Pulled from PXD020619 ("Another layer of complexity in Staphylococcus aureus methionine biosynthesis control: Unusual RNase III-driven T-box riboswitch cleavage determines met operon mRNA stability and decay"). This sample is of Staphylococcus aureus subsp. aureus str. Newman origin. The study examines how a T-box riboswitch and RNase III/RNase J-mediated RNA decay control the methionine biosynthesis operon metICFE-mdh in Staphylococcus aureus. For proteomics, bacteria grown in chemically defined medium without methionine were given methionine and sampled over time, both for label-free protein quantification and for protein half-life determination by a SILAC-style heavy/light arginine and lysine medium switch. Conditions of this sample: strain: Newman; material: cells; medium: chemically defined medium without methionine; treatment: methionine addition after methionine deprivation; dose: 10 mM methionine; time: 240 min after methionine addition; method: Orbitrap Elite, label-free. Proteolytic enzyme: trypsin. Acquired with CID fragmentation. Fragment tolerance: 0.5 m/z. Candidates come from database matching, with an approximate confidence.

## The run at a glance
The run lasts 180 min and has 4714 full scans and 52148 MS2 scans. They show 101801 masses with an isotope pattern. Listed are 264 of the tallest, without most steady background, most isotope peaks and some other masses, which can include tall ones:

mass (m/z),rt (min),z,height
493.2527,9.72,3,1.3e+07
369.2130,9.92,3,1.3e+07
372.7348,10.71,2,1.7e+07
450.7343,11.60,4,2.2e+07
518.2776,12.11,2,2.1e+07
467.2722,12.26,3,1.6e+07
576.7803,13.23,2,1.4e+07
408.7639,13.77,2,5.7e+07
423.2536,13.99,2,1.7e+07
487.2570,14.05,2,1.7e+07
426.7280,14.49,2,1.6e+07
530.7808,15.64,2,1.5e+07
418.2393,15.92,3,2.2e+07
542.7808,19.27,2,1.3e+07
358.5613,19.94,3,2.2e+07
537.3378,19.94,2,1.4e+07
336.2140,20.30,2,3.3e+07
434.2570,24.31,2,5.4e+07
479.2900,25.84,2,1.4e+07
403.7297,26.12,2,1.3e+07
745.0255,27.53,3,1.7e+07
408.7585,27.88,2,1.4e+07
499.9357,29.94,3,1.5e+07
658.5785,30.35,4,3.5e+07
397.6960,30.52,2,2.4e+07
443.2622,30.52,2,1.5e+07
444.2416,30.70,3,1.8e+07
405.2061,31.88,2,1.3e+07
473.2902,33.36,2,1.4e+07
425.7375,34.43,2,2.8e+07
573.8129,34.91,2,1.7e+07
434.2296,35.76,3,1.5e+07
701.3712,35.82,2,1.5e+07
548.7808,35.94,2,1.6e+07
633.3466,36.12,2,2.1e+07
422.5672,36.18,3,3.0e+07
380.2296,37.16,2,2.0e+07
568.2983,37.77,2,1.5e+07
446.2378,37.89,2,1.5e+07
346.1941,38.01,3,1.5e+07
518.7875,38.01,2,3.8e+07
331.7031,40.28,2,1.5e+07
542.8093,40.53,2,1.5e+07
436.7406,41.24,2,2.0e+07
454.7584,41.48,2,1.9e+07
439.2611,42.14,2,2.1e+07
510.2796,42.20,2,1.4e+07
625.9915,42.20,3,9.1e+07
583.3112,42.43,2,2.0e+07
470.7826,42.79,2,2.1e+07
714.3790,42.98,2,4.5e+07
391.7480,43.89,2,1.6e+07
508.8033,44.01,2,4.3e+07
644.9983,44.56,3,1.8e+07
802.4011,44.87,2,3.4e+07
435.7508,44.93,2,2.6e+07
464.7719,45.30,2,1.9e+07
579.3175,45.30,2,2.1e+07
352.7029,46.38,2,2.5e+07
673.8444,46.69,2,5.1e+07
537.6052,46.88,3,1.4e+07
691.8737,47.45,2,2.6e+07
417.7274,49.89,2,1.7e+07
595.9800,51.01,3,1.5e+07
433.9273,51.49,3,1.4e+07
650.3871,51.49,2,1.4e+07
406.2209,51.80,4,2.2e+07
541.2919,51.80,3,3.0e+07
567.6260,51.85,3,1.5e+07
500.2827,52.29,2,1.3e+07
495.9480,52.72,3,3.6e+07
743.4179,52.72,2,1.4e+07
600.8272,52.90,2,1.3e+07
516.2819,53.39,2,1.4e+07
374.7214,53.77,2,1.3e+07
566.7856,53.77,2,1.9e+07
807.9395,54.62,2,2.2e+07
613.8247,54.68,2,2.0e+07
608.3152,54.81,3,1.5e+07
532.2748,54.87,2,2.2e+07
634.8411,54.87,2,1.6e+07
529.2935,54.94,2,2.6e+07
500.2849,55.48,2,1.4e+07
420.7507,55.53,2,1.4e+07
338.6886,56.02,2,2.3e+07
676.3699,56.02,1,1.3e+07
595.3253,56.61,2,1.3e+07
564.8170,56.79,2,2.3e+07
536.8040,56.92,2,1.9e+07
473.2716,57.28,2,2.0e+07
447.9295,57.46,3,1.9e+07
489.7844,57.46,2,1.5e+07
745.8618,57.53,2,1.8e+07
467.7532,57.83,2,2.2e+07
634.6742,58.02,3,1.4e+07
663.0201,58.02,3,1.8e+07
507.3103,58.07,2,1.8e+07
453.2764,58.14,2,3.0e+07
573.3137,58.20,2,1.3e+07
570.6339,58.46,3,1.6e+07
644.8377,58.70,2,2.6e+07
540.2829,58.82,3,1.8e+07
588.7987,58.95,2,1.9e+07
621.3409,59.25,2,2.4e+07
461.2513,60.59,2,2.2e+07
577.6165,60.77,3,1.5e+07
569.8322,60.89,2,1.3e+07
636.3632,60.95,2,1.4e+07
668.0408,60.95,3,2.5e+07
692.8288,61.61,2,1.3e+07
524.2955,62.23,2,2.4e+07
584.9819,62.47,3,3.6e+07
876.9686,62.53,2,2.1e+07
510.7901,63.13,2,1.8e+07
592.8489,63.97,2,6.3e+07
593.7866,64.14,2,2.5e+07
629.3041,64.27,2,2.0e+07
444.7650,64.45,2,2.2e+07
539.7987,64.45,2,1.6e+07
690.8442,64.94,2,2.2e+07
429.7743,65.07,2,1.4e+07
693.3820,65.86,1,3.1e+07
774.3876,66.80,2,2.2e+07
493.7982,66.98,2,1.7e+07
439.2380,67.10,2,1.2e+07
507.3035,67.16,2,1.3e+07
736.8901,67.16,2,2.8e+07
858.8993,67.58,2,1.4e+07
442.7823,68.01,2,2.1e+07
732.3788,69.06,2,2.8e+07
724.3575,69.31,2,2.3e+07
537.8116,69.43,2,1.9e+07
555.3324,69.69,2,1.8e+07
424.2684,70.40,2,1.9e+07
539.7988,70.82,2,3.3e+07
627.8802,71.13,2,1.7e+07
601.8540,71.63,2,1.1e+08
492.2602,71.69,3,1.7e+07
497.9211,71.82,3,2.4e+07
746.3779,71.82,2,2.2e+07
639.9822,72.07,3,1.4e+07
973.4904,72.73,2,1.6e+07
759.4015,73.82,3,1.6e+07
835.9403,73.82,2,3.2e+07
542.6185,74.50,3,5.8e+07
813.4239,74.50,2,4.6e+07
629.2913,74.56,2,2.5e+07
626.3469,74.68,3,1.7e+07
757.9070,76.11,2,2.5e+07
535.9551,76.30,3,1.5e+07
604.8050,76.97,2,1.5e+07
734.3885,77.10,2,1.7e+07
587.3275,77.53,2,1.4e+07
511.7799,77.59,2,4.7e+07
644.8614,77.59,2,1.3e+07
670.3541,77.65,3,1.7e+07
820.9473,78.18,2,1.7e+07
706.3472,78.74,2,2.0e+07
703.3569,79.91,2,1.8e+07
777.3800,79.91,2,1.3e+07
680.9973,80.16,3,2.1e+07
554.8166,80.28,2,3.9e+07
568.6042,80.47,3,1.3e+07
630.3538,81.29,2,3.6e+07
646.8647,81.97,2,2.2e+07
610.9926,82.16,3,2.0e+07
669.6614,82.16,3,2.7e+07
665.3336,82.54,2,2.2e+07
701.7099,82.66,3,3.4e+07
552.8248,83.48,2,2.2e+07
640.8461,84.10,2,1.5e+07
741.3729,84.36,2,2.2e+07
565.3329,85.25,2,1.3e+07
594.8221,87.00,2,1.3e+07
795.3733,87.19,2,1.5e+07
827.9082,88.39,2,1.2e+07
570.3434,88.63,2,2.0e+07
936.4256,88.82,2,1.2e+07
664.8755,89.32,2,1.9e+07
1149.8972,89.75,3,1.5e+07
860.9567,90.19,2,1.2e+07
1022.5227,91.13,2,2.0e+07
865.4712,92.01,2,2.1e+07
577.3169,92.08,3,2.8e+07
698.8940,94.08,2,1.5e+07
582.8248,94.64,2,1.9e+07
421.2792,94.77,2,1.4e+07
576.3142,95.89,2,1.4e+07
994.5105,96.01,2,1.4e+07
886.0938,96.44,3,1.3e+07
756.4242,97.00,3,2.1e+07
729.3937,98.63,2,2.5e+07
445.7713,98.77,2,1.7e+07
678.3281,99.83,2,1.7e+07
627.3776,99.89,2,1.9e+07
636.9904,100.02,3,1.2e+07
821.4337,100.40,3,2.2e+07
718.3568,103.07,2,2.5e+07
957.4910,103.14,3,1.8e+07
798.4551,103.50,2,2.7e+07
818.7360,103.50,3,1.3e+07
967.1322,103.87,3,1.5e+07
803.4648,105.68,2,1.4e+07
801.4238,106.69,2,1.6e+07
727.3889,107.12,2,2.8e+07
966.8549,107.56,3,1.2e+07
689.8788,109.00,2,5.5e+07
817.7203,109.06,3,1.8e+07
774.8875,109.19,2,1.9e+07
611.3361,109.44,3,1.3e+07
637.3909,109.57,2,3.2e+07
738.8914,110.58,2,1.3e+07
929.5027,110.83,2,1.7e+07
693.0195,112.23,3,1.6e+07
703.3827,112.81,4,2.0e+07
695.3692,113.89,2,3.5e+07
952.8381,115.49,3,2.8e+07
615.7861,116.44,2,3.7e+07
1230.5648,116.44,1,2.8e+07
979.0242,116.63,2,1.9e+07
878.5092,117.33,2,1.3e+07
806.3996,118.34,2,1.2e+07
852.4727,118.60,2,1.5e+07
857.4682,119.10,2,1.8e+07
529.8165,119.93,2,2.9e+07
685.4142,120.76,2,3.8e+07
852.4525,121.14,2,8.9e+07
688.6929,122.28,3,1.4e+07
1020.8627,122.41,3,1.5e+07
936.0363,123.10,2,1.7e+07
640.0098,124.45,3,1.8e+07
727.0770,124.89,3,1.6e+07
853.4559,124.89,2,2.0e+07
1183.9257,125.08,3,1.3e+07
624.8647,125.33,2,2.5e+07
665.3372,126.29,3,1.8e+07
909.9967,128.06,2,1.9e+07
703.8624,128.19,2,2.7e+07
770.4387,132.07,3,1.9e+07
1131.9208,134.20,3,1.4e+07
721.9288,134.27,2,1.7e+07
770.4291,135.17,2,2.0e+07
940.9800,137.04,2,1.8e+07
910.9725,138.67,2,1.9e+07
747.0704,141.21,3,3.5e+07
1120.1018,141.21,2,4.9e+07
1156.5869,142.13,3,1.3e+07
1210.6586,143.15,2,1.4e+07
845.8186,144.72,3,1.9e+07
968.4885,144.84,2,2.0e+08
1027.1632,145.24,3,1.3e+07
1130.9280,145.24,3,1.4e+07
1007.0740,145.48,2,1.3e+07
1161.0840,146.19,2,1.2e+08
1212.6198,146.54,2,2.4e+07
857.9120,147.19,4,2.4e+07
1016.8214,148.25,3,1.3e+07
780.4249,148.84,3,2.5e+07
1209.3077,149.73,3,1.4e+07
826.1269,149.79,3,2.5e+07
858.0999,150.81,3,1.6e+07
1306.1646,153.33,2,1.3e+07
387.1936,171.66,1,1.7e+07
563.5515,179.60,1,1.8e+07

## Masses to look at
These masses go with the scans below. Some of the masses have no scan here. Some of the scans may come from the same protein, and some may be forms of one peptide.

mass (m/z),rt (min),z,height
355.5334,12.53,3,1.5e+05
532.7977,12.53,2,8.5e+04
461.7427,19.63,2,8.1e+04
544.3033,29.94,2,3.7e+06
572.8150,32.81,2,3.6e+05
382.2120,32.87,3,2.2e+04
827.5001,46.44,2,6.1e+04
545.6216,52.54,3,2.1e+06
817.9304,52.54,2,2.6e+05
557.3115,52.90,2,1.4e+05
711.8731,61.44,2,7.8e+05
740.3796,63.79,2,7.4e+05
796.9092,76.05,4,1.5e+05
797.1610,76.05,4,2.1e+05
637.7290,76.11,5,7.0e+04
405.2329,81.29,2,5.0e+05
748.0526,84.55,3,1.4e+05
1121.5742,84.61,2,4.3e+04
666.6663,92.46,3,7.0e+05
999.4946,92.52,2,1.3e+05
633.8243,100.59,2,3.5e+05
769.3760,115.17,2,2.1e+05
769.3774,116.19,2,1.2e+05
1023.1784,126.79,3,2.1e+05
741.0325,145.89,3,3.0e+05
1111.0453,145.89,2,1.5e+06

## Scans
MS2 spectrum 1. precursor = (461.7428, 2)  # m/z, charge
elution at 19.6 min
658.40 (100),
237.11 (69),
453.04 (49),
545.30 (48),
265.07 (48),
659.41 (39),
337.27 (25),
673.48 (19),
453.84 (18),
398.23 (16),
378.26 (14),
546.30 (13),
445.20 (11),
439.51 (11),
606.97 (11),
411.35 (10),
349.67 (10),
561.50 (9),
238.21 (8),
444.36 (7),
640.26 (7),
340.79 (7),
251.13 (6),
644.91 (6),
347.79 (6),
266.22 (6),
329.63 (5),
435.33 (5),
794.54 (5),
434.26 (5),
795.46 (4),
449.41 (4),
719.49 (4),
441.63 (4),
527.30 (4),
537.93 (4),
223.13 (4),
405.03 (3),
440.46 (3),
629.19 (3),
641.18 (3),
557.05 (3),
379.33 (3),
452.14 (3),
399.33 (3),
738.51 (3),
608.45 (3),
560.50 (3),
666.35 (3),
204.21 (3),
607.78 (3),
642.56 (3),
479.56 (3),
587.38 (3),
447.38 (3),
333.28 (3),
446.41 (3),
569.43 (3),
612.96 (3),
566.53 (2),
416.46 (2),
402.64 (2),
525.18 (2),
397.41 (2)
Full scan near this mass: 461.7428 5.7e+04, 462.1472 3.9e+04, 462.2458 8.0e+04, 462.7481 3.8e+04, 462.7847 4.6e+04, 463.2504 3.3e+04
Peaks accounted for: no ion series assigned
Top hit: not identified

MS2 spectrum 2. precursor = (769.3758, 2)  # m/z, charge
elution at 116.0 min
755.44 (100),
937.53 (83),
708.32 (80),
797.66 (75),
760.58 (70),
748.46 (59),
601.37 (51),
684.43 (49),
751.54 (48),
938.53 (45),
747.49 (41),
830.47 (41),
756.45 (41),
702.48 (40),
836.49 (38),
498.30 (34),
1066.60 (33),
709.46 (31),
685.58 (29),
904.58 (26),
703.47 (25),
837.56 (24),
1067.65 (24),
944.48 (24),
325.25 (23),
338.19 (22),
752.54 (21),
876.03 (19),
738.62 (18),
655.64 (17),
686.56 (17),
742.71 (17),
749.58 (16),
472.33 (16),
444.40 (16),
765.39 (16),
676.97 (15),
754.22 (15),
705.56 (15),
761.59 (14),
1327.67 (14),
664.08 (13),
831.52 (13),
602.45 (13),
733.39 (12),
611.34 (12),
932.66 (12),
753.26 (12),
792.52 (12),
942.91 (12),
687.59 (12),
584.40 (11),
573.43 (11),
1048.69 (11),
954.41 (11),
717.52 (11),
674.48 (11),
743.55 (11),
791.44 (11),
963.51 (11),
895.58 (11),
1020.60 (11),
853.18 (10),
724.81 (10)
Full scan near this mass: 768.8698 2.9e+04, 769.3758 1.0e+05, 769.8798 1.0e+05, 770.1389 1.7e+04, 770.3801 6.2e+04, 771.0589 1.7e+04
Peaks accounted for:
325.25,b3
338.19,y2
444.40,a4
472.33,b4
498.30,y3
573.43,a5
584.40,b5-NH3
601.37,b5
602.45,b5 isotope
611.34,y4
684.43,b6-H2O
685.58,b6-H2O isotope
702.48,b6
708.32,y5
709.46,y5 isotope
748.46,y6-NH3
749.58,y6-NH3 isotope
755.44,b7-H2O
756.45,b7-H2O isotope
760.58,p-H2O 2+
765.39,y6
830.47,b8
831.52,b8 isotope
836.49,y7
837.56,y7 isotope
937.53,y8
938.53,y8 isotope
1066.60,y9
1067.65,y9 isotope
1327.67,y11
Top hit: [Delta:H(2)C(2)]-IANFETAGPLC[Carbamidomethyl]YR 90%
Source protein: Probable manganese-dependent inorganic pyrophosphatase (ppaC, P65752)

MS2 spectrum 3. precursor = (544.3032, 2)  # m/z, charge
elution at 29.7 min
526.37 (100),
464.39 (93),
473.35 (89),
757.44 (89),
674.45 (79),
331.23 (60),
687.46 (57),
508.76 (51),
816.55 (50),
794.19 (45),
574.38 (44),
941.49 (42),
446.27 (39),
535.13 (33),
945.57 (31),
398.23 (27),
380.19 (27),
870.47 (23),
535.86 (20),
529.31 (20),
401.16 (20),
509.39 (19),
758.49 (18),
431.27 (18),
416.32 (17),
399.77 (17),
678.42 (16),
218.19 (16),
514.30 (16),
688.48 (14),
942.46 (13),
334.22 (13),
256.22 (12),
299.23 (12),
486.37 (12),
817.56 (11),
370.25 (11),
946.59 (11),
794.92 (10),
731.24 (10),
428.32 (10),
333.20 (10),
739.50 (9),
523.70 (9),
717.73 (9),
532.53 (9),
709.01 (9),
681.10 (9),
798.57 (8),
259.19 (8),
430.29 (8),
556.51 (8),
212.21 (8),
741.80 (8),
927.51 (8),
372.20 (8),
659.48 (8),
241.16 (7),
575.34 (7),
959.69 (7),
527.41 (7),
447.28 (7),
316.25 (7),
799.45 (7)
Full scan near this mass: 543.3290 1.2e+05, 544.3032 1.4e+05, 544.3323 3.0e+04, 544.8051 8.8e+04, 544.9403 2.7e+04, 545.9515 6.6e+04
Peaks accounted for:
218.19,y2
331.23,y3
401.16,b4
446.27,y4
447.28,y4 isotope
473.35,y8 2+
508.76,y9 2+
514.30,b5
535.13,p-H2O 2+
556.51,y5-H2O
574.38,y5
575.34,y5 isotope
687.46,y6
688.48,y6 isotope
757.44,b7
758.49,b7 isotope
816.55,y7
817.56,y7 isotope
870.47,b8
927.51,y8-H2O
941.49,b9
942.46,b9 isotope
945.57,y8
946.59,y8 isotope
Top hit: AAEELKDIAK 99%
Source protein: Probable manganese-dependent inorganic pyrophosphatase (ppaC, P65752)

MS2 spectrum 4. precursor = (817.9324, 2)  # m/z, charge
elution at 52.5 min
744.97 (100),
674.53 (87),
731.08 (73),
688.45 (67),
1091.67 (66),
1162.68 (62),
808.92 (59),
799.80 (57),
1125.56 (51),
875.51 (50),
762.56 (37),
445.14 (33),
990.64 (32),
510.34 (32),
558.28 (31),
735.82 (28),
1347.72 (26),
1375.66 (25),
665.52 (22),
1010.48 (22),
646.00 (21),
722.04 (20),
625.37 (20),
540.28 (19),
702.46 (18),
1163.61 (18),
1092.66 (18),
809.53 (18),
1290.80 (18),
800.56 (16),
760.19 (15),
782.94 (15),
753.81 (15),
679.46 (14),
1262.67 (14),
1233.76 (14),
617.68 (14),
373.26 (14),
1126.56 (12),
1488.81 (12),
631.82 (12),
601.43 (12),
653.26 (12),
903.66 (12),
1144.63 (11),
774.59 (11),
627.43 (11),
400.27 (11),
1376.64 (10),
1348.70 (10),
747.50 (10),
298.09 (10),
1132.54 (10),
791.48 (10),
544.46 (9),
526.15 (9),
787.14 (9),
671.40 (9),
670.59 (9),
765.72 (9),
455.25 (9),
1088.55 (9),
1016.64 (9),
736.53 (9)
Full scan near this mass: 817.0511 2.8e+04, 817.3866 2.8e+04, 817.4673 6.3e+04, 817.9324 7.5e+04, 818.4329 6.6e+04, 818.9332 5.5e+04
Peaks accounted for:
373.26,y3
455.25,b6-H2O
510.34,y4
625.37,y5
631.82,b13 2+
646.00,y12 2+
674.53,y13 2+
688.45,b14 2+
731.08,y14 2+
744.97,b15 2+
762.56,y6
774.59,y15 2+
808.92,p-H2O 2+
875.51,y7
990.64,y8
1010.48,b11
1091.67,y9
1092.66,y9 isotope
1125.56,b12
1126.56,b12 isotope
1144.63,y10-H2O
1162.68,y10
1163.61,y10 isotope
1233.76,y11
1262.67,b13
1290.80,y12
1347.72,y13
1348.70,y13 isotope
1375.66,b14
1376.64,b14 isotope
1488.81,b15
Top hit: SSIGGAATDLHDHLIK 99%
Source protein: Haloacid dehalogenase-like hydrolase (NWMN_2221, A0A0H3KIF3)

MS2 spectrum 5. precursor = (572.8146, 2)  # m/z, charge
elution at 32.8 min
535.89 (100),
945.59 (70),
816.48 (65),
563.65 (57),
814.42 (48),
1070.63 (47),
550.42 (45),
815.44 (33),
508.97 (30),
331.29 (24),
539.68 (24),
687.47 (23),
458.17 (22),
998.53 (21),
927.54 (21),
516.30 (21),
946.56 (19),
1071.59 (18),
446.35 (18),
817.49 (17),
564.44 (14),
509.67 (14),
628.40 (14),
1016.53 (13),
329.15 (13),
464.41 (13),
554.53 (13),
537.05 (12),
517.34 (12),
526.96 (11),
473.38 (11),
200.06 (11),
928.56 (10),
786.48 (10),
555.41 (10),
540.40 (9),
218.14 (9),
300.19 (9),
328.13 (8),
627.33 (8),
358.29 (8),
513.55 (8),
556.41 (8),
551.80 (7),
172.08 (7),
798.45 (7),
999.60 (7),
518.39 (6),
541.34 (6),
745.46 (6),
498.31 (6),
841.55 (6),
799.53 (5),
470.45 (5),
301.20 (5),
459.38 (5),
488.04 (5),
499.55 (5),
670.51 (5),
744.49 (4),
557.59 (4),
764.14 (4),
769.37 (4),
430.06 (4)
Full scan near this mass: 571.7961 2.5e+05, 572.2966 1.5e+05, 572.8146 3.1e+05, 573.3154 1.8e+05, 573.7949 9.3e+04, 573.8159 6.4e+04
Relative to scan 3, this peptide measures about 57.02 Da heavier. The peaks in common include that scan's y2, y3, y4, y6, y7, y8, y8 2+ and y9 2+. Shifted by that mass: that scan's b4 to 458.17, b7 to 814.42, b8 to 927.54, b9 to 998.53.
Peaks accounted for:
172.08,a2
200.06,b2
218.14,y2
329.15,b3
331.29,y3
446.35,y4
458.17,b4
464.41,b8 2+ or y8-H2O 2+
473.38,y8 2+
508.97,y9 2+
563.65,p-H2O 2+
670.51,y6-NH3
687.47,y6
798.45,y7-H2O
814.42,b7
816.48,y7
817.49,y7 isotope
927.54,b8
945.59,y8
946.56,y8 isotope
998.53,b9
1016.53,y9
Top hit: [Carbamidomethyl]-AAEELKDIAK 85%; else another sequence or form 15%
Source protein: Probable manganese-dependent inorganic pyrophosphatase (ppaC, P65752)

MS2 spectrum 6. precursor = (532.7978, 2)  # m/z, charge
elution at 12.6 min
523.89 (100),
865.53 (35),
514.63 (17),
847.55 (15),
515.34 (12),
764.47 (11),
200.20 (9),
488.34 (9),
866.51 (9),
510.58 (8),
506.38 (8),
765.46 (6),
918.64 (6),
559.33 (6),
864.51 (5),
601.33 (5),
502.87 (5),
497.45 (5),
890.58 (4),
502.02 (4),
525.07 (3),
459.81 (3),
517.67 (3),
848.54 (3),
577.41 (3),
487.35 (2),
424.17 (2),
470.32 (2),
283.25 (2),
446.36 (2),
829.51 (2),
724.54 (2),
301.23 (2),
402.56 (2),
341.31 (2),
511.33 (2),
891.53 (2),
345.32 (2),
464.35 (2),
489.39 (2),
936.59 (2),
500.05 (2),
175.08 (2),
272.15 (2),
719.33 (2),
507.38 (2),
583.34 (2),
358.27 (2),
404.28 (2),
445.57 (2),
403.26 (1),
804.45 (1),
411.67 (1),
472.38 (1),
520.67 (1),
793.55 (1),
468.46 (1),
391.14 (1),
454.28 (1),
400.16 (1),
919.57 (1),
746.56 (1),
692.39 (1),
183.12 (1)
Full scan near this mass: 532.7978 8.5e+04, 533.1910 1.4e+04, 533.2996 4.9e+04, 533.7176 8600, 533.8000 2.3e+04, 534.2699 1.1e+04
Peaks accounted for:
200.20,b2
283.25,b3-H2O
301.23,b3
341.31,y3
446.36,b4-H2O
464.35,b4
470.32,y4-H2O
488.34,y4
489.39,y4 isotope
497.45,y8 2+
523.89,p-H2O 2+
559.33,b5-H2O
577.41,b5
601.33,y5
724.54,b6
764.47,y6
765.46,y6 isotope
847.55,y7-H2O
865.53,y7
866.51,y7 isotope
890.58,a8
918.64,b8
919.57,b8 isotope
Top hit: AKTYIFGHK 99%
Source protein: Probable manganese-dependent inorganic pyrophosphatase (ppaC, P65752)

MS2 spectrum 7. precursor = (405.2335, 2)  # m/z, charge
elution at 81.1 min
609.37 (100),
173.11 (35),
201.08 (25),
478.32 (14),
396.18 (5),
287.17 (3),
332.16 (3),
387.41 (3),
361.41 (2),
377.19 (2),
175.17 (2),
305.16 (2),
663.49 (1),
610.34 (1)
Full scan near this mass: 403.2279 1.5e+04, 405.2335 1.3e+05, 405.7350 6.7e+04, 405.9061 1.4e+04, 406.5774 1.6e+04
Peaks accounted for:
173.11,a2
201.08,b2
332.16,b3
396.18,p-H2O 2+
478.32,y4
609.37,y5
610.34,y5 isotope
Top hit: SLMAFLK 99%
Source protein: Haloacid dehalogenase-like hydrolase (NWMN_2221, A0A0H3KIF3)

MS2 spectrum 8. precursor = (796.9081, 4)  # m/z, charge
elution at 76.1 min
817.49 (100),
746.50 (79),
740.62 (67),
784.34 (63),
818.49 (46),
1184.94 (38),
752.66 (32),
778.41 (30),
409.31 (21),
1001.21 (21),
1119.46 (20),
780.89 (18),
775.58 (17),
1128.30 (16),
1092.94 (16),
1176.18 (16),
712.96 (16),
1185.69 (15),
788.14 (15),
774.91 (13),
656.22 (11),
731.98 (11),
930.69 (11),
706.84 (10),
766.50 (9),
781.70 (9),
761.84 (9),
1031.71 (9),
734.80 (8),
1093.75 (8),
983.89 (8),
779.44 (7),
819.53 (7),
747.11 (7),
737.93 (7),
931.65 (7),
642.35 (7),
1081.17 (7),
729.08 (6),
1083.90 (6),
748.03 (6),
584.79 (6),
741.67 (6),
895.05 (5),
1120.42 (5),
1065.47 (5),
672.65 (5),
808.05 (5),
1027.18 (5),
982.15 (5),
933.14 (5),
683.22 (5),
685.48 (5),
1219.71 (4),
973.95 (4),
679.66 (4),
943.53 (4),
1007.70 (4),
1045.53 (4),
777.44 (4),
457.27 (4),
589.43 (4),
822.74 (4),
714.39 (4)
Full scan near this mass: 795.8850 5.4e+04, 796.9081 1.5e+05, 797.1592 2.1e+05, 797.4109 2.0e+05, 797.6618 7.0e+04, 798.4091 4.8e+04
Peaks accounted for:
409.31,y7 2+
589.43,y5
656.22,y17 3+ or b17 3+
752.66,b20 3+
808.05,b14 2+
817.49,y7
818.49,y7 isotope
930.69,y8
931.65,y8 isotope
933.14,b16 2+
943.53,b9
983.89,y17 2+ or b17 2+
1001.21,y26 3+
1027.18,b18 2+
1031.71,y9
1128.30,b20 2+
1184.94,b21 2+
1185.69,y20 2+
Top hit: AIGSENKDKLYEEHHLTSTTLPMIDTIK 99%
Source protein: Haloacid dehalogenase-like hydrolase (NWMN_2221, A0A0H3KIF3)

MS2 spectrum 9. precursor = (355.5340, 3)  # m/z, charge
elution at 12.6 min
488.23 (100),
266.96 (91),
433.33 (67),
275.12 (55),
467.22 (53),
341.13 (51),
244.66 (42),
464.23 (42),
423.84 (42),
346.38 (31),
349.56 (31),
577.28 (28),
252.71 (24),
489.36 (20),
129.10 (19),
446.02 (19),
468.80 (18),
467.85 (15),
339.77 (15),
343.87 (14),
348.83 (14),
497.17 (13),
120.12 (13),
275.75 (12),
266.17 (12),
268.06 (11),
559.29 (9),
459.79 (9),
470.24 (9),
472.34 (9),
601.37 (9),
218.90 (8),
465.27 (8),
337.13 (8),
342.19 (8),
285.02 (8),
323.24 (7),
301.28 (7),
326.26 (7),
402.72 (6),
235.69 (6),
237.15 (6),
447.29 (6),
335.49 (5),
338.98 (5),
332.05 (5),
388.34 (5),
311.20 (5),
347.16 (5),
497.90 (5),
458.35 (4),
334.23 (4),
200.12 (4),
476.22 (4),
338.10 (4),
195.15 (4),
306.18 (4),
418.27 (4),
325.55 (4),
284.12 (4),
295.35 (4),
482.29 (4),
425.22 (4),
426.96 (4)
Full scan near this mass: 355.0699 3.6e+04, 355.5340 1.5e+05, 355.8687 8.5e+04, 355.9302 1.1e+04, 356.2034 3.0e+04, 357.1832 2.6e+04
The same neutral mass as scan 6, in a different charge state and at about the same time. The peaks in common include scan 6's b2, b4, b5, y3, y4, y5 and y8 2+.
Peaks accounted for:
120.12,F immonium
129.10,y1-H2O
200.12,b2
244.66,y4 2+
266.17,y2-H2O
341.13,y3
349.56,p-H2O 3+
433.33,y7 2+
459.79,b8 2+
464.23,b4
465.27,b4 isotope
488.23,y4
489.36,y4 isotope
497.17,y8 2+
559.29,b5-H2O
577.28,b5
601.37,y5
Top hit: AKTYIFGHK 99%
Source protein: Probable manganese-dependent inorganic pyrophosphatase (ppaC, P65752)

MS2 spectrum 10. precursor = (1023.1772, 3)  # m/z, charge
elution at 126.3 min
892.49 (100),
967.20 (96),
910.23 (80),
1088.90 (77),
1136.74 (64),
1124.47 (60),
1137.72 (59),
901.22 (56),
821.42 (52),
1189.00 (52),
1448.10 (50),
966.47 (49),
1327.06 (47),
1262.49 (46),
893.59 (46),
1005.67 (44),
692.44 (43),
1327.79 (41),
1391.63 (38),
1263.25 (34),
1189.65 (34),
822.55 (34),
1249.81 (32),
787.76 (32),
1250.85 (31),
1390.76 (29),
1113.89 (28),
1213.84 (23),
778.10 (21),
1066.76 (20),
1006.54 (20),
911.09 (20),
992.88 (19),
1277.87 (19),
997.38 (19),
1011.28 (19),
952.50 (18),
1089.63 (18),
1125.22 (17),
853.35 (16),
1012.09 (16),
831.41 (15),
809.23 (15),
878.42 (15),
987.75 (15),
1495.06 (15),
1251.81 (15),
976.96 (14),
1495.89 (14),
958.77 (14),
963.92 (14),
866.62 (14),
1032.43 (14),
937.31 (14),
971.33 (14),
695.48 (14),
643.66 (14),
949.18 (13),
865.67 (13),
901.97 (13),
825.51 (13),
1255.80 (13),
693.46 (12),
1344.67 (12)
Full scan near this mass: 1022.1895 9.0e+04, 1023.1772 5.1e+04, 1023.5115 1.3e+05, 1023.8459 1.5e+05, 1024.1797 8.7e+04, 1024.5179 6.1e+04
Peaks accounted for:
692.44,y5
693.46,y5 isotope
695.48,b12 2+
787.76,b14 2+
821.42,y6
822.55,y6 isotope
865.67,b16-H2O 2+
892.49,y7
893.59,y7 isotope
910.23,b17 2+
966.47,b18 2+
1005.67,y18 2+
1088.90,b20 2+
1124.47,b21 2+
1136.74,y9
1189.00,b22 2+
1249.81,y10
1250.85,y10 isotope
1262.49,b23 2+
1327.06,b24 2+
1390.76,b25 2+ or y12-NH3
Top hit: TYIFGHKNPDTDAISSAIIMAEFEQLR 90%
Source protein: Probable manganese-dependent inorganic pyrophosphatase (ppaC, P65752)

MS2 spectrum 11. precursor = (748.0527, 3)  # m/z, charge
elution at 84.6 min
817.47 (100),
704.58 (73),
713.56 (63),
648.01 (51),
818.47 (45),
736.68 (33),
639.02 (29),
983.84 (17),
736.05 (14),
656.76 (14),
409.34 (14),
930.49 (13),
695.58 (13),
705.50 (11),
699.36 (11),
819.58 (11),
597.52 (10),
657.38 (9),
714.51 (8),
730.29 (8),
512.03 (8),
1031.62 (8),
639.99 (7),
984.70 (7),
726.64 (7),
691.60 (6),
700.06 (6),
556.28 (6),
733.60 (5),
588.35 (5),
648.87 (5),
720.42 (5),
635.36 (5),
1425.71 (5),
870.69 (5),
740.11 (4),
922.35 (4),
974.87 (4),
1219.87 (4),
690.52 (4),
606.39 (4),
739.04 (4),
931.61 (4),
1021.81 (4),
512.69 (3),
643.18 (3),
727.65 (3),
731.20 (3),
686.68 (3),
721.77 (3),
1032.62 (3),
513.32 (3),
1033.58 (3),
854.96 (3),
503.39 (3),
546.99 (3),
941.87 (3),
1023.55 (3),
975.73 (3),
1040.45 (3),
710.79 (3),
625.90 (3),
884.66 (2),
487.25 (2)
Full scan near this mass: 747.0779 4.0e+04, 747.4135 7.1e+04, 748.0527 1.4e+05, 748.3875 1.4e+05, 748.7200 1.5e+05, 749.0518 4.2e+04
Against scan 8, the neutral mass is about 942.47 Da lighter. The peaks in common include scan 8's y7, y7 2+, y8 and y9. Shifted by that mass, divided by the ion's charge: scan 8's b20 2+ to 656.76 (b11 2+ here), b21 2+ to 713.56 (b12 2+ here).
Peaks accounted for:
409.34,y7 2+
597.52,b10-H2O 2+
606.39,b10 2+
648.01,b11-H2O 2+
656.76,b11 2+
699.36,b18 3+
704.58,b12-H2O 2+ or y18-H2O 3+
713.56,b12 2+
720.42,y6
817.47,y7
818.47,y7 isotope
922.35,b7
930.49,y8
931.61,y8 isotope
983.84,y17 2+
1023.55,b8
1031.62,y9
1032.62,y9 isotope
1219.87,y11
1425.71,b12
Top hit: LYEEHHLTSTTLPMIDTIK 99%
Source protein: Haloacid dehalogenase-like hydrolase (NWMN_2221, A0A0H3KIF3)

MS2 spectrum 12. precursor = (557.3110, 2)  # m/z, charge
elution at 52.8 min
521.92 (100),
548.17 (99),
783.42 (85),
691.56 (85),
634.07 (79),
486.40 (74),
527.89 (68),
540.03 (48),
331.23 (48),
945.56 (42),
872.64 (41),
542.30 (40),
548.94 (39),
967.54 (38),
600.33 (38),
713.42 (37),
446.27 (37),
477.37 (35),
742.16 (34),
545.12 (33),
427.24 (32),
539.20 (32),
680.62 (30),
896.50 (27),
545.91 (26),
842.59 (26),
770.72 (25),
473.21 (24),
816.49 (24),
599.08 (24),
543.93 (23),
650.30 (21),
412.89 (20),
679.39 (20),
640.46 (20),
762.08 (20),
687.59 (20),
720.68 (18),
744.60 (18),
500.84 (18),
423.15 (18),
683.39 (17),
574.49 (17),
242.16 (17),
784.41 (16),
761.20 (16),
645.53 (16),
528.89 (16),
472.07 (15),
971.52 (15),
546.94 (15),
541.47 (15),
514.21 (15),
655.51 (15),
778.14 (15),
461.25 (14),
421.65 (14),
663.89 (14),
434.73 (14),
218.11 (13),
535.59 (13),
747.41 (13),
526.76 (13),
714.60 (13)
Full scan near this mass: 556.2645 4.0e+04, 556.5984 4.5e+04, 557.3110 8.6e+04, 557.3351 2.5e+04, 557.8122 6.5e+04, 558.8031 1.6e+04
Peaks accounted for: no ion series assigned
Top hit: unidentified

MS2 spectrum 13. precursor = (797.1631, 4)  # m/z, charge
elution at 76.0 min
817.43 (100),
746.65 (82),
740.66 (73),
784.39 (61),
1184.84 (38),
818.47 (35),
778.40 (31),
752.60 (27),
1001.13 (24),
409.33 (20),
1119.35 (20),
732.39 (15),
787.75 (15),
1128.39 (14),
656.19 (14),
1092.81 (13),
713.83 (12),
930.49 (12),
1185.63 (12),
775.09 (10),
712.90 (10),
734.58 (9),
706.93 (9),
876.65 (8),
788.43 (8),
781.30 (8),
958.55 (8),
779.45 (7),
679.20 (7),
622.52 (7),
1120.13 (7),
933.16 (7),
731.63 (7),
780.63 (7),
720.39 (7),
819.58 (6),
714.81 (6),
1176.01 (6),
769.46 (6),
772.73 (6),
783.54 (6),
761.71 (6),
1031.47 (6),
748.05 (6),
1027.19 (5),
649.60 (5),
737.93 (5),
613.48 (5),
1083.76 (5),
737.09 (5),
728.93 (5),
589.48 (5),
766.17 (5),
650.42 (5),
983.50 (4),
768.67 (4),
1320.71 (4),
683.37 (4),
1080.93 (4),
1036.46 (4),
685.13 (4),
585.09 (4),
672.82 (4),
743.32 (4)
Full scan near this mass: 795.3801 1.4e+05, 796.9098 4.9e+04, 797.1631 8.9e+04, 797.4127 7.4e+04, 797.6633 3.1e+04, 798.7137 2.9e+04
Peaks accounted for:
409.33,y7 2+
589.48,y5
656.19,y17 3+ or b17 3+
683.37,b7-NH3
720.39,y6
752.60,b20 3+
817.43,y7
818.47,y7 isotope
876.65,b15 2+
930.49,y8
933.16,b16 2+
1001.13,y26 3+
1027.19,b18 2+
1031.47,y9
1128.39,b20 2+
1184.84,b21 2+
1320.71,y12
Top hit: AIGSENKDKLYEEHHLTSTTLPMIDTIK with an M+1 precursor 90%
Source protein: Haloacid dehalogenase-like hydrolase (NWMN_2221, A0A0H3KIF3)

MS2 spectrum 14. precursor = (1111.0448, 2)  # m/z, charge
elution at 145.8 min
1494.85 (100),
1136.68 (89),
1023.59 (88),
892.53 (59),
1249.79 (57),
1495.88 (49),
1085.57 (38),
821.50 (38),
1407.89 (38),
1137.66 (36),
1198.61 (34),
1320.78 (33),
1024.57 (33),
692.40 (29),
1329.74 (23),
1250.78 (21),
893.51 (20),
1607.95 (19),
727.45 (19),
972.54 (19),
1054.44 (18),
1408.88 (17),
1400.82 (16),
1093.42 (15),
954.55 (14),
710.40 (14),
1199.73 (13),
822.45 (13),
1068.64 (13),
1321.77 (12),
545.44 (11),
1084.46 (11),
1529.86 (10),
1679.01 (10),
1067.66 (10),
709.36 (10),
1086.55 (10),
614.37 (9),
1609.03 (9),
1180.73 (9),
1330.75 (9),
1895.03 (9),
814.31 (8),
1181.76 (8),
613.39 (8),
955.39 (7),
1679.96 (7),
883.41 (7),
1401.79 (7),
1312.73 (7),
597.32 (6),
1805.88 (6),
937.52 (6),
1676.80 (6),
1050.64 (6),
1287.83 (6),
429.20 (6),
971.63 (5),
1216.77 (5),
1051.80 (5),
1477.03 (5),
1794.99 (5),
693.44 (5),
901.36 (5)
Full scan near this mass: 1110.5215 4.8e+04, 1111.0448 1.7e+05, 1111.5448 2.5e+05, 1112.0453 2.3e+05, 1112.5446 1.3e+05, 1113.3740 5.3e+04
Compared with scan 10, the neutral mass is about 846.43 Da lighter. The peaks in common include that scan's y5, y6, y7, y9 and y10.
Peaks accounted for:
545.44,y4
597.32,b6-NH3
614.37,b6
692.40,y5
693.44,y5 isotope
709.36,b7-H2O
710.40,b7-NH3
727.45,b7
814.31,b8
821.50,y6
822.45,y6 isotope
883.41,b9-H2O
892.53,y7
893.51,y7 isotope
901.36,b9
954.55,b10-H2O
955.39,b10-H2O isotope
972.54,b10
1023.59,y8
1024.57,y8 isotope
1054.44,y19 2+
1067.66,b11-H2O
1068.64,b11-NH3
1085.57,b11
1086.55,b11 isotope
1136.68,y9
1137.66,y9 isotope
1180.73,b12-H2O
1198.61,b12
1199.73,b12 isotope
1249.79,y10
1250.78,y10 isotope
1312.73,b13-NH3
1320.78,y11
1321.77,y11 isotope
1329.74,b13
1330.75,b13 isotope
1400.82,b14
1401.79,b14 isotope
1407.89,y12
1408.88,y12 isotope
1494.85,y13
1495.88,y13 isotope
1529.86,b15
1607.95,y14
1609.03,y14 isotope
1676.80,b16
1679.01,y15
1679.96,y15 isotope
1805.88,b17
1895.03,y17
Top hit: NPDTDAISSAIIMAEFEQLR 99%
Source protein: Probable manganese-dependent inorganic pyrophosphatase (ppaC, P65752)

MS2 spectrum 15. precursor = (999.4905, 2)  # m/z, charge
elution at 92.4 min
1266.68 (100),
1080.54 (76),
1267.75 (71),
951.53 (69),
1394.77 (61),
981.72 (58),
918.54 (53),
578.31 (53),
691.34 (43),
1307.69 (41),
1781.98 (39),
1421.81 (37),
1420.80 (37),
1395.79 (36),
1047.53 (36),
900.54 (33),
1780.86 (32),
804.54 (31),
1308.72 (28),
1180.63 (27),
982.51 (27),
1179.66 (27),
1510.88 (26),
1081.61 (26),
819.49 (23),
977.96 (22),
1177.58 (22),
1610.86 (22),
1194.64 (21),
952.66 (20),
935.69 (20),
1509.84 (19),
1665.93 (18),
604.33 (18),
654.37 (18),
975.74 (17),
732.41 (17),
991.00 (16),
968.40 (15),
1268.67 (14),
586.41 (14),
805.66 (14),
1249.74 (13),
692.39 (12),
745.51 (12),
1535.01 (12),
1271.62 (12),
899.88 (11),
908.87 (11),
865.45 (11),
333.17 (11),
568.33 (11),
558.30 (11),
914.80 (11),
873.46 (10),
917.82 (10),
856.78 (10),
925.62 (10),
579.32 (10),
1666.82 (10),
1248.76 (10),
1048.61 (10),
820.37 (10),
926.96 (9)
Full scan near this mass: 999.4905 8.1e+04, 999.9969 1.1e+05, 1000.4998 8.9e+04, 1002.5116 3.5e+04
Peaks accounted for:
333.17,y3
578.31,y5
579.32,y5 isotope
586.41,b7-H2O
604.33,b7
654.37,b13 2+
691.34,y6
692.39,y6 isotope
732.41,b8
804.54,y7
805.66,y7 isotope
819.49,b9
820.37,b9 isotope
918.54,b10
935.69,y17 2+
951.53,y8
952.66,y8 isotope
1047.53,b11
1048.61,b11 isotope
1080.54,y9
1081.61,y9 isotope
1177.58,b12-NH3
1179.66,y10
1194.64,b12
1248.76,y11-H2O
1249.74,y11-NH3
1266.68,y11
1267.75,y11 isotope
1307.69,b13
1308.72,b13 isotope
1394.77,y12
1395.79,y12 isotope
1420.80,b14
1421.81,b14 isotope
1509.84,y13
1610.86,y14
1665.93,b16
1666.82,b16 isotope
1780.86,b17
Top hit: AGASTTDKSVEFLLNMDAK 90%
Source protein: Probable manganese-dependent inorganic pyrophosphatase (ppaC, P65752)

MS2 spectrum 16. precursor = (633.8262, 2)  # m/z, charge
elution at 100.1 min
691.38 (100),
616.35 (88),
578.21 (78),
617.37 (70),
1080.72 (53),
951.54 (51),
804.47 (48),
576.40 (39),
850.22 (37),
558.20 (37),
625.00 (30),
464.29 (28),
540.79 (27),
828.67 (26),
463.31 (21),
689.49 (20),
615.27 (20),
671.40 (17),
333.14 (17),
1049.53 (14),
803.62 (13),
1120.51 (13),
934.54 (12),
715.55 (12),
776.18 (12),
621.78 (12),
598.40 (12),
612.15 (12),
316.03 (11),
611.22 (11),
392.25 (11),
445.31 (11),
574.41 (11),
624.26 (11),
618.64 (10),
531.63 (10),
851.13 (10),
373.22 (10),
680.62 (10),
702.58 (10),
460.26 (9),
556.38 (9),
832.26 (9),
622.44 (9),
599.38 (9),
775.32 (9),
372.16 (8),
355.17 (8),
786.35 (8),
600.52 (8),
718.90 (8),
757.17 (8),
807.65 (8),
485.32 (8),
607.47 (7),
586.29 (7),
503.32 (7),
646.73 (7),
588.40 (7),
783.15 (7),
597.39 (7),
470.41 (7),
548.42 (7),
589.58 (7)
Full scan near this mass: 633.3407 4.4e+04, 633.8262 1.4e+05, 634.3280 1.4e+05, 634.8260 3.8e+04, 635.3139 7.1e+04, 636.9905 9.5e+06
Relative to scan 15, the neutral mass is about 731.33 Da lighter. Shared peaks include scan 15's y3, y5, y6, y7, y8 and y9. Shifted by that mass: that scan's b12 to 463.31 (b4 here), b13 to 576.40 (b5 here), b14 to 689.49 (b6 here), b16 to 934.54 (b8 here), b17 to 1049.53 (b9 here).
Peaks accounted for:
333.14,y3
445.31,b4-H2O
463.31,b4
464.29,y4
540.79,y9 2+
548.42,a5
576.40,b5
578.21,y5
625.00,p-H2O 2+
671.40,b6-H2O
689.49,b6
691.38,y6
803.62,b7
804.47,y7
934.54,b8
951.54,y8
1049.53,b9
1080.72,y9
1120.51,b10
Top hit: SVEFLLNMDAK 99%
Source protein: Probable manganese-dependent inorganic pyrophosphatase (ppaC, P65752)

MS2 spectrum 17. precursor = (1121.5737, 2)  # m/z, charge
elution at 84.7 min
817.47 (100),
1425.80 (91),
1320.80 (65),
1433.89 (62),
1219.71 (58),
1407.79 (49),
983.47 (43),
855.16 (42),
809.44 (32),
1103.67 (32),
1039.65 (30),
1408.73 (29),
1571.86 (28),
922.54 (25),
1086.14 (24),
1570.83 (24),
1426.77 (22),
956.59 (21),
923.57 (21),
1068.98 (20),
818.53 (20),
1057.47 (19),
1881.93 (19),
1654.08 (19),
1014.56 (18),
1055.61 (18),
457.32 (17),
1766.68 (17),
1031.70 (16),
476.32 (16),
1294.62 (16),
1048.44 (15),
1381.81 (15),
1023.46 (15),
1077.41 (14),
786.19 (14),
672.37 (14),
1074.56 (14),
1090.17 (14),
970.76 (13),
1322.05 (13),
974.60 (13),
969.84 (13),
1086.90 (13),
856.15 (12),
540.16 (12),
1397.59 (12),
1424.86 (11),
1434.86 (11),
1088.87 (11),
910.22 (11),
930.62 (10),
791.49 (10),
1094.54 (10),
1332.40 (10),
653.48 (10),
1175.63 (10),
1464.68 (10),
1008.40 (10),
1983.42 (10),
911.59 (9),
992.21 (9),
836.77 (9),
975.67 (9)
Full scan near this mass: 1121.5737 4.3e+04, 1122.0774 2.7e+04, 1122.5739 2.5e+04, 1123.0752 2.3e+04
Same neutral mass as scan 11, at another charge and at about the same time. Shared peaks include that scan's b7, b8, b12, y7, y8, y9, y11 and y17 2+.
Peaks accounted for:
476.32,y4
672.37,b5
786.19,y14 2+
791.49,b6-H2O
809.44,b6
817.47,y7
818.53,y7 isotope
910.22,y16-H2O 2+
922.54,b7
930.62,y8
974.60,y17-H2O 2+
983.47,y17 2+
992.21,b17 2+
1023.46,b8
1031.70,y9
1219.71,y11
1294.62,b11-H2O
1320.80,y12
1407.79,b12-H2O
1408.73,b12-H2O isotope
1425.80,b12
1426.77,b12 isotope
1433.89,y13
1434.86,y13 isotope
1570.83,y14
1571.86,y14 isotope
1881.93,b16
Top hit: LYEEHHLTSTTLPMIDTIK 99%
Source protein: Haloacid dehalogenase-like hydrolase (NWMN_2221, A0A0H3KIF3)

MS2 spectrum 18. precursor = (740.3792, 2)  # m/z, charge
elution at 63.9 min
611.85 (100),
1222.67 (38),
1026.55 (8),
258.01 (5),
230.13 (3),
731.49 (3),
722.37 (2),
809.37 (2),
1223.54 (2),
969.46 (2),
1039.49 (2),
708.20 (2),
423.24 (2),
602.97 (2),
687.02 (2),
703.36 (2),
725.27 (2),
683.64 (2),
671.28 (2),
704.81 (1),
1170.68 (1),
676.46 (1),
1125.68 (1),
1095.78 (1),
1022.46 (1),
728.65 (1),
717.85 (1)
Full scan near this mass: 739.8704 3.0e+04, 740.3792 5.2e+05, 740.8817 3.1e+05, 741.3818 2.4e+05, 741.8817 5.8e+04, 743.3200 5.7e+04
Peaks accounted for:
230.13,a2
258.01,b2
423.24,y3
611.85,y11 2+
671.28,b6
731.49,p-H2O 2+
809.37,y7
1026.55,y9
1222.67,y11
1223.54,y11 isotope
Top hit: [Carbamidomethyl]-AEPVGC[Carbamidomethyl]TATILYK 55%; else AE[Carbamidomethyl]PVGC[Carbamidomethyl]TATILYK 15%; else another sequence or form 30%
Localization is not certain.
Source protein: Probable manganese-dependent inorganic pyrophosphatase (ppaC, P65752), if the peptide is right

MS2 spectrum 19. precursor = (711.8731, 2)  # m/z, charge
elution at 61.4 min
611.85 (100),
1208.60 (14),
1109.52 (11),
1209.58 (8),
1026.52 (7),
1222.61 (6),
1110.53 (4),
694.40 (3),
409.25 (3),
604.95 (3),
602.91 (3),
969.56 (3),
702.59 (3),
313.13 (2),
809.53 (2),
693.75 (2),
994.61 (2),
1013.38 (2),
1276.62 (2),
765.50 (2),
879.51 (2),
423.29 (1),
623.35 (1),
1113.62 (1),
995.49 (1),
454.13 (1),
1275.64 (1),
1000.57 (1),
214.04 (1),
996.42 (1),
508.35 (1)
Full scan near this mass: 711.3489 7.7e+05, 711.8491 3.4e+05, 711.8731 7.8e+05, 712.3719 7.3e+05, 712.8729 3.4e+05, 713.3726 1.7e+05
Peaks accounted for:
423.29,y3
602.91,y11-H2O 2+
611.85,y11 2+
969.56,y8
1000.57,b10
1026.52,y9
1113.62,b11
1222.61,y11
1276.62,b12
Top hit: AEPVGC[Carbamidomethyl]TATILYK 90%
Source protein: Probable manganese-dependent inorganic pyrophosphatase (ppaC, P65752)

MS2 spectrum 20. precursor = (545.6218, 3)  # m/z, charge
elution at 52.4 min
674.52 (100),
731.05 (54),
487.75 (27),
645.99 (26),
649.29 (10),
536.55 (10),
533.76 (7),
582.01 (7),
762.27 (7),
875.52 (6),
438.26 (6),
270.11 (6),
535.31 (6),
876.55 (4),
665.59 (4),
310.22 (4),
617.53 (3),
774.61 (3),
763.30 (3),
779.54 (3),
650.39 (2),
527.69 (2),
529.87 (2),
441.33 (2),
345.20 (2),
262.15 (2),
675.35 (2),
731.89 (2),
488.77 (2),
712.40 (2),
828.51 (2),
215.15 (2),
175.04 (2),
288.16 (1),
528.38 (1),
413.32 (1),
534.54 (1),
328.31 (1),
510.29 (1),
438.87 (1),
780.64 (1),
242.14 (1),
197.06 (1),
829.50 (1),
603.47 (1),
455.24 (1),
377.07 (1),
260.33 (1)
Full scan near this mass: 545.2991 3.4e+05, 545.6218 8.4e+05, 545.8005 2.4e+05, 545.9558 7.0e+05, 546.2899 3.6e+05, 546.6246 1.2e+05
The same neutral mass as scan 4, at another charge and at about the same time. Recurring here: scan 4's y6, y7, y12 2+, y13 2+, y14 2+ and y15 2+.
Peaks accounted for:
270.11,b3-H2O
345.20,b4
438.26,y7 2+
487.75,y14 3+
582.01,y10 2+
617.53,y11 2+
645.99,y12 2+
674.52,y13 2+
731.05,y14 2+
762.27,y6
763.30,y6 isotope
774.61,y15 2+
875.52,y7
876.55,y7 isotope
Top hit: SSIGGAATDLHDHLIK 99%
Source protein: Haloacid dehalogenase-like hydrolase (NWMN_2221, A0A0H3KIF3)

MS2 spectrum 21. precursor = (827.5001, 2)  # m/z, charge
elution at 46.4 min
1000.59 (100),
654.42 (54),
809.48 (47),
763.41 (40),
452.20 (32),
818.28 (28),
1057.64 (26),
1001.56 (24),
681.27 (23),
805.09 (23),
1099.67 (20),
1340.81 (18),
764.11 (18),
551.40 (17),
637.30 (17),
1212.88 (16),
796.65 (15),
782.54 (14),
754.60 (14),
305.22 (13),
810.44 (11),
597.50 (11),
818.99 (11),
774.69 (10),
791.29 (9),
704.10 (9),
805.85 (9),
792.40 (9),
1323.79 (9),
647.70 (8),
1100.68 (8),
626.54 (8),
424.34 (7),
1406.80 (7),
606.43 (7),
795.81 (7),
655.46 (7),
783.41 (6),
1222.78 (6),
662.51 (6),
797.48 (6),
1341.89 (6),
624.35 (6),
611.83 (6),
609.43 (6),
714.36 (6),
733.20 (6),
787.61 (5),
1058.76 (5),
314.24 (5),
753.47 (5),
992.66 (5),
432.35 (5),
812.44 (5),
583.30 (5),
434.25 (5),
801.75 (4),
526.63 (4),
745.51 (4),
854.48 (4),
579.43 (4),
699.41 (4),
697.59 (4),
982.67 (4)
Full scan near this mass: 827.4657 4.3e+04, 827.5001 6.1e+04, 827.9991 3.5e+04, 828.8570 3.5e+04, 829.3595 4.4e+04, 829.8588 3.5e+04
Peaks accounted for:
314.24,b2
424.34,b3-H2O
432.35,y4
452.20,y8 2+
626.54,a5
637.30,b5-NH3
647.70,b11 2+
654.42,b5
655.46,b5 isotope
704.10,b12 2+
754.60,b13 2+ or y13-H2O 2+
763.41,y13 2+
818.28,p-H2O 2+
982.67,y9-H2O
992.66,b8
1000.59,y9
1001.56,y9 isotope
1099.67,y10
1100.68,y10 isotope
1212.88,y11
1222.78,b10
1323.79,y12-NH3
1340.81,y12
1341.89,y12 isotope
1406.80,b12
Top hit: KK[Carbamidomethyl]QIVPQITEALTK 70%; else another sequence or form 30%
Source protein: Probable manganese-dependent inorganic pyrophosphatase (ppaC, P65752), if the peptide is right

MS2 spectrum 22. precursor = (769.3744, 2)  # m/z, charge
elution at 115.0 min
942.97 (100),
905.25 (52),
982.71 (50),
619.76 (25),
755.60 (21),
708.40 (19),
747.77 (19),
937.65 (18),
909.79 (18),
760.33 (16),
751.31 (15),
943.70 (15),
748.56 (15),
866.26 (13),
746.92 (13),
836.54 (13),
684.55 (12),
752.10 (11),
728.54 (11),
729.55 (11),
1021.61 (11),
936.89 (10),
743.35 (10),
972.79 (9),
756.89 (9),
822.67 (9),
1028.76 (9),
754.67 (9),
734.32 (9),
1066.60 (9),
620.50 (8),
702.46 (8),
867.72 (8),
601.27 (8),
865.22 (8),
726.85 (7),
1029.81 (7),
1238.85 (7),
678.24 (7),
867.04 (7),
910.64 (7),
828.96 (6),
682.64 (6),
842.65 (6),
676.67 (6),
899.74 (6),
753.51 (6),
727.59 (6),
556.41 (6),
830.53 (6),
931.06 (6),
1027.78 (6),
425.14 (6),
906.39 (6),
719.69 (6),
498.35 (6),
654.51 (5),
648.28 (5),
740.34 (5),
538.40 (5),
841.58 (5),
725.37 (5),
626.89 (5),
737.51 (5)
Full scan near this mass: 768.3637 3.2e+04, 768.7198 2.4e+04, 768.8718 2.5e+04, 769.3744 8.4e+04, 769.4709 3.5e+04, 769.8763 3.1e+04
Peaks accounted for:
498.35,y3
601.27,b5
684.55,b6-H2O
702.46,b6
708.40,y5
755.60,b7-H2O
760.33,p-H2O 2+
830.53,b8
836.54,y7
937.65,y8
1066.60,y9
Top hit: [Delta:H(2)C(2)]-IANFETAGPLC[Carbamidomethyl]YR 35%; else another sequence or form 65%
Source protein: Probable manganese-dependent inorganic pyrophosphatase (ppaC, P65752), if the peptide is right

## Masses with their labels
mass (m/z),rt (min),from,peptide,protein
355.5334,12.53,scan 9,AKTYIFGHK,ppaC
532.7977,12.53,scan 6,AKTYIFGHK,ppaC
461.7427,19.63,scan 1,not assigned,-
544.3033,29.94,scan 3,AAEELKDIAK,ppaC
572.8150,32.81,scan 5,[Carbamidomethyl]-AAEELKDIAK,ppaC
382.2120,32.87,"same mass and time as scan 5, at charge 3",[Carbamidomethyl]-AAEELKDIAK,ppaC
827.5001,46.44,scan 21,KK[Carbamidomethyl]QIVPQITEALTK (uncertain),"ppaC, if the peptide is right"
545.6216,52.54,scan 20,SSIGGAATDLHDHLIK,Haloacid dehalogenase-like hydrolase (A0A0H3KIF3)
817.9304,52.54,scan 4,SSIGGAATDLHDHLIK,Haloacid dehalogenase-like hydrolase (A0A0H3KIF3)
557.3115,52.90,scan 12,not assigned,-
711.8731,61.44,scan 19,AEPVGC[Carbamidomethyl]TATILYK,ppaC
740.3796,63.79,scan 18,[Carbamidomethyl]-AEPVGC[Carbamidomethyl]TATILYK (uncertain),"ppaC, if the peptide is right"
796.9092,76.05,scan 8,AIGSENKDKLYEEHHLTSTTLPMIDTIK,Haloacid dehalogenase-like hydrolase (A0A0H3KIF3)
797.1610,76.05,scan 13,AIGSENKDKLYEEHHLTSTTLPMIDTIK with an M+1 precursor,Haloacid dehalogenase-like hydrolase (A0A0H3KIF3)
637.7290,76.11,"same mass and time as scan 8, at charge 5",AIGSENKDKLYEEHHLTSTTLPMIDTIK,Haloacid dehalogenase-like hydrolase (A0A0H3KIF3)
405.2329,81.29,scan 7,SLMAFLK,Haloacid dehalogenase-like hydrolase (A0A0H3KIF3)
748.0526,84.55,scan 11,LYEEHHLTSTTLPMIDTIK,Haloacid dehalogenase-like hydrolase (A0A0H3KIF3)
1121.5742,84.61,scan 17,LYEEHHLTSTTLPMIDTIK,Haloacid dehalogenase-like hydrolase (A0A0H3KIF3)
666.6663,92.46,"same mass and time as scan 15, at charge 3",AGASTTDKSVEFLLNMDAK,ppaC
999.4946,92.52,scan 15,AGASTTDKSVEFLLNMDAK,ppaC
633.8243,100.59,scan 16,SVEFLLNMDAK,ppaC
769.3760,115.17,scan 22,[Delta:H(2)C(2)]-IANFETAGPLC[Carbamidomethyl]YR (only a guess),"ppaC, if the peptide is right"
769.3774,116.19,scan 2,[Delta:H(2)C(2)]-IANFETAGPLC[Carbamidomethyl]YR,ppaC
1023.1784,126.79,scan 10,TYIFGHKNPDTDAISSAIIMAEFEQLR,ppaC
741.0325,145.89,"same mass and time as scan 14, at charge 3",NPDTDAISSAIIMAEFEQLR,ppaC
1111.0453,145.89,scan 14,NPDTDAISSAIIMAEFEQLR,ppaC

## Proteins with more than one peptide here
- Scans 2, 3, 5, 6, 9, 10, 14, 15, 16 and 19: 8 peptides of Probable manganese-dependent inorganic pyrophosphatase (ppaC, P65752). These scans cover residues 2-30, 100-125, 165-174 and 187-205 of its 309 residues. Scans 18, 21 and 22 may belong here too.
- Scans 4, 7, 8, 11, 13, 17 and 20: 4 peptides of Haloacid dehalogenase-like hydrolase (NWMN_2221, A0A0H3KIF3). These scans cover residues 43-93 of its 211 residues.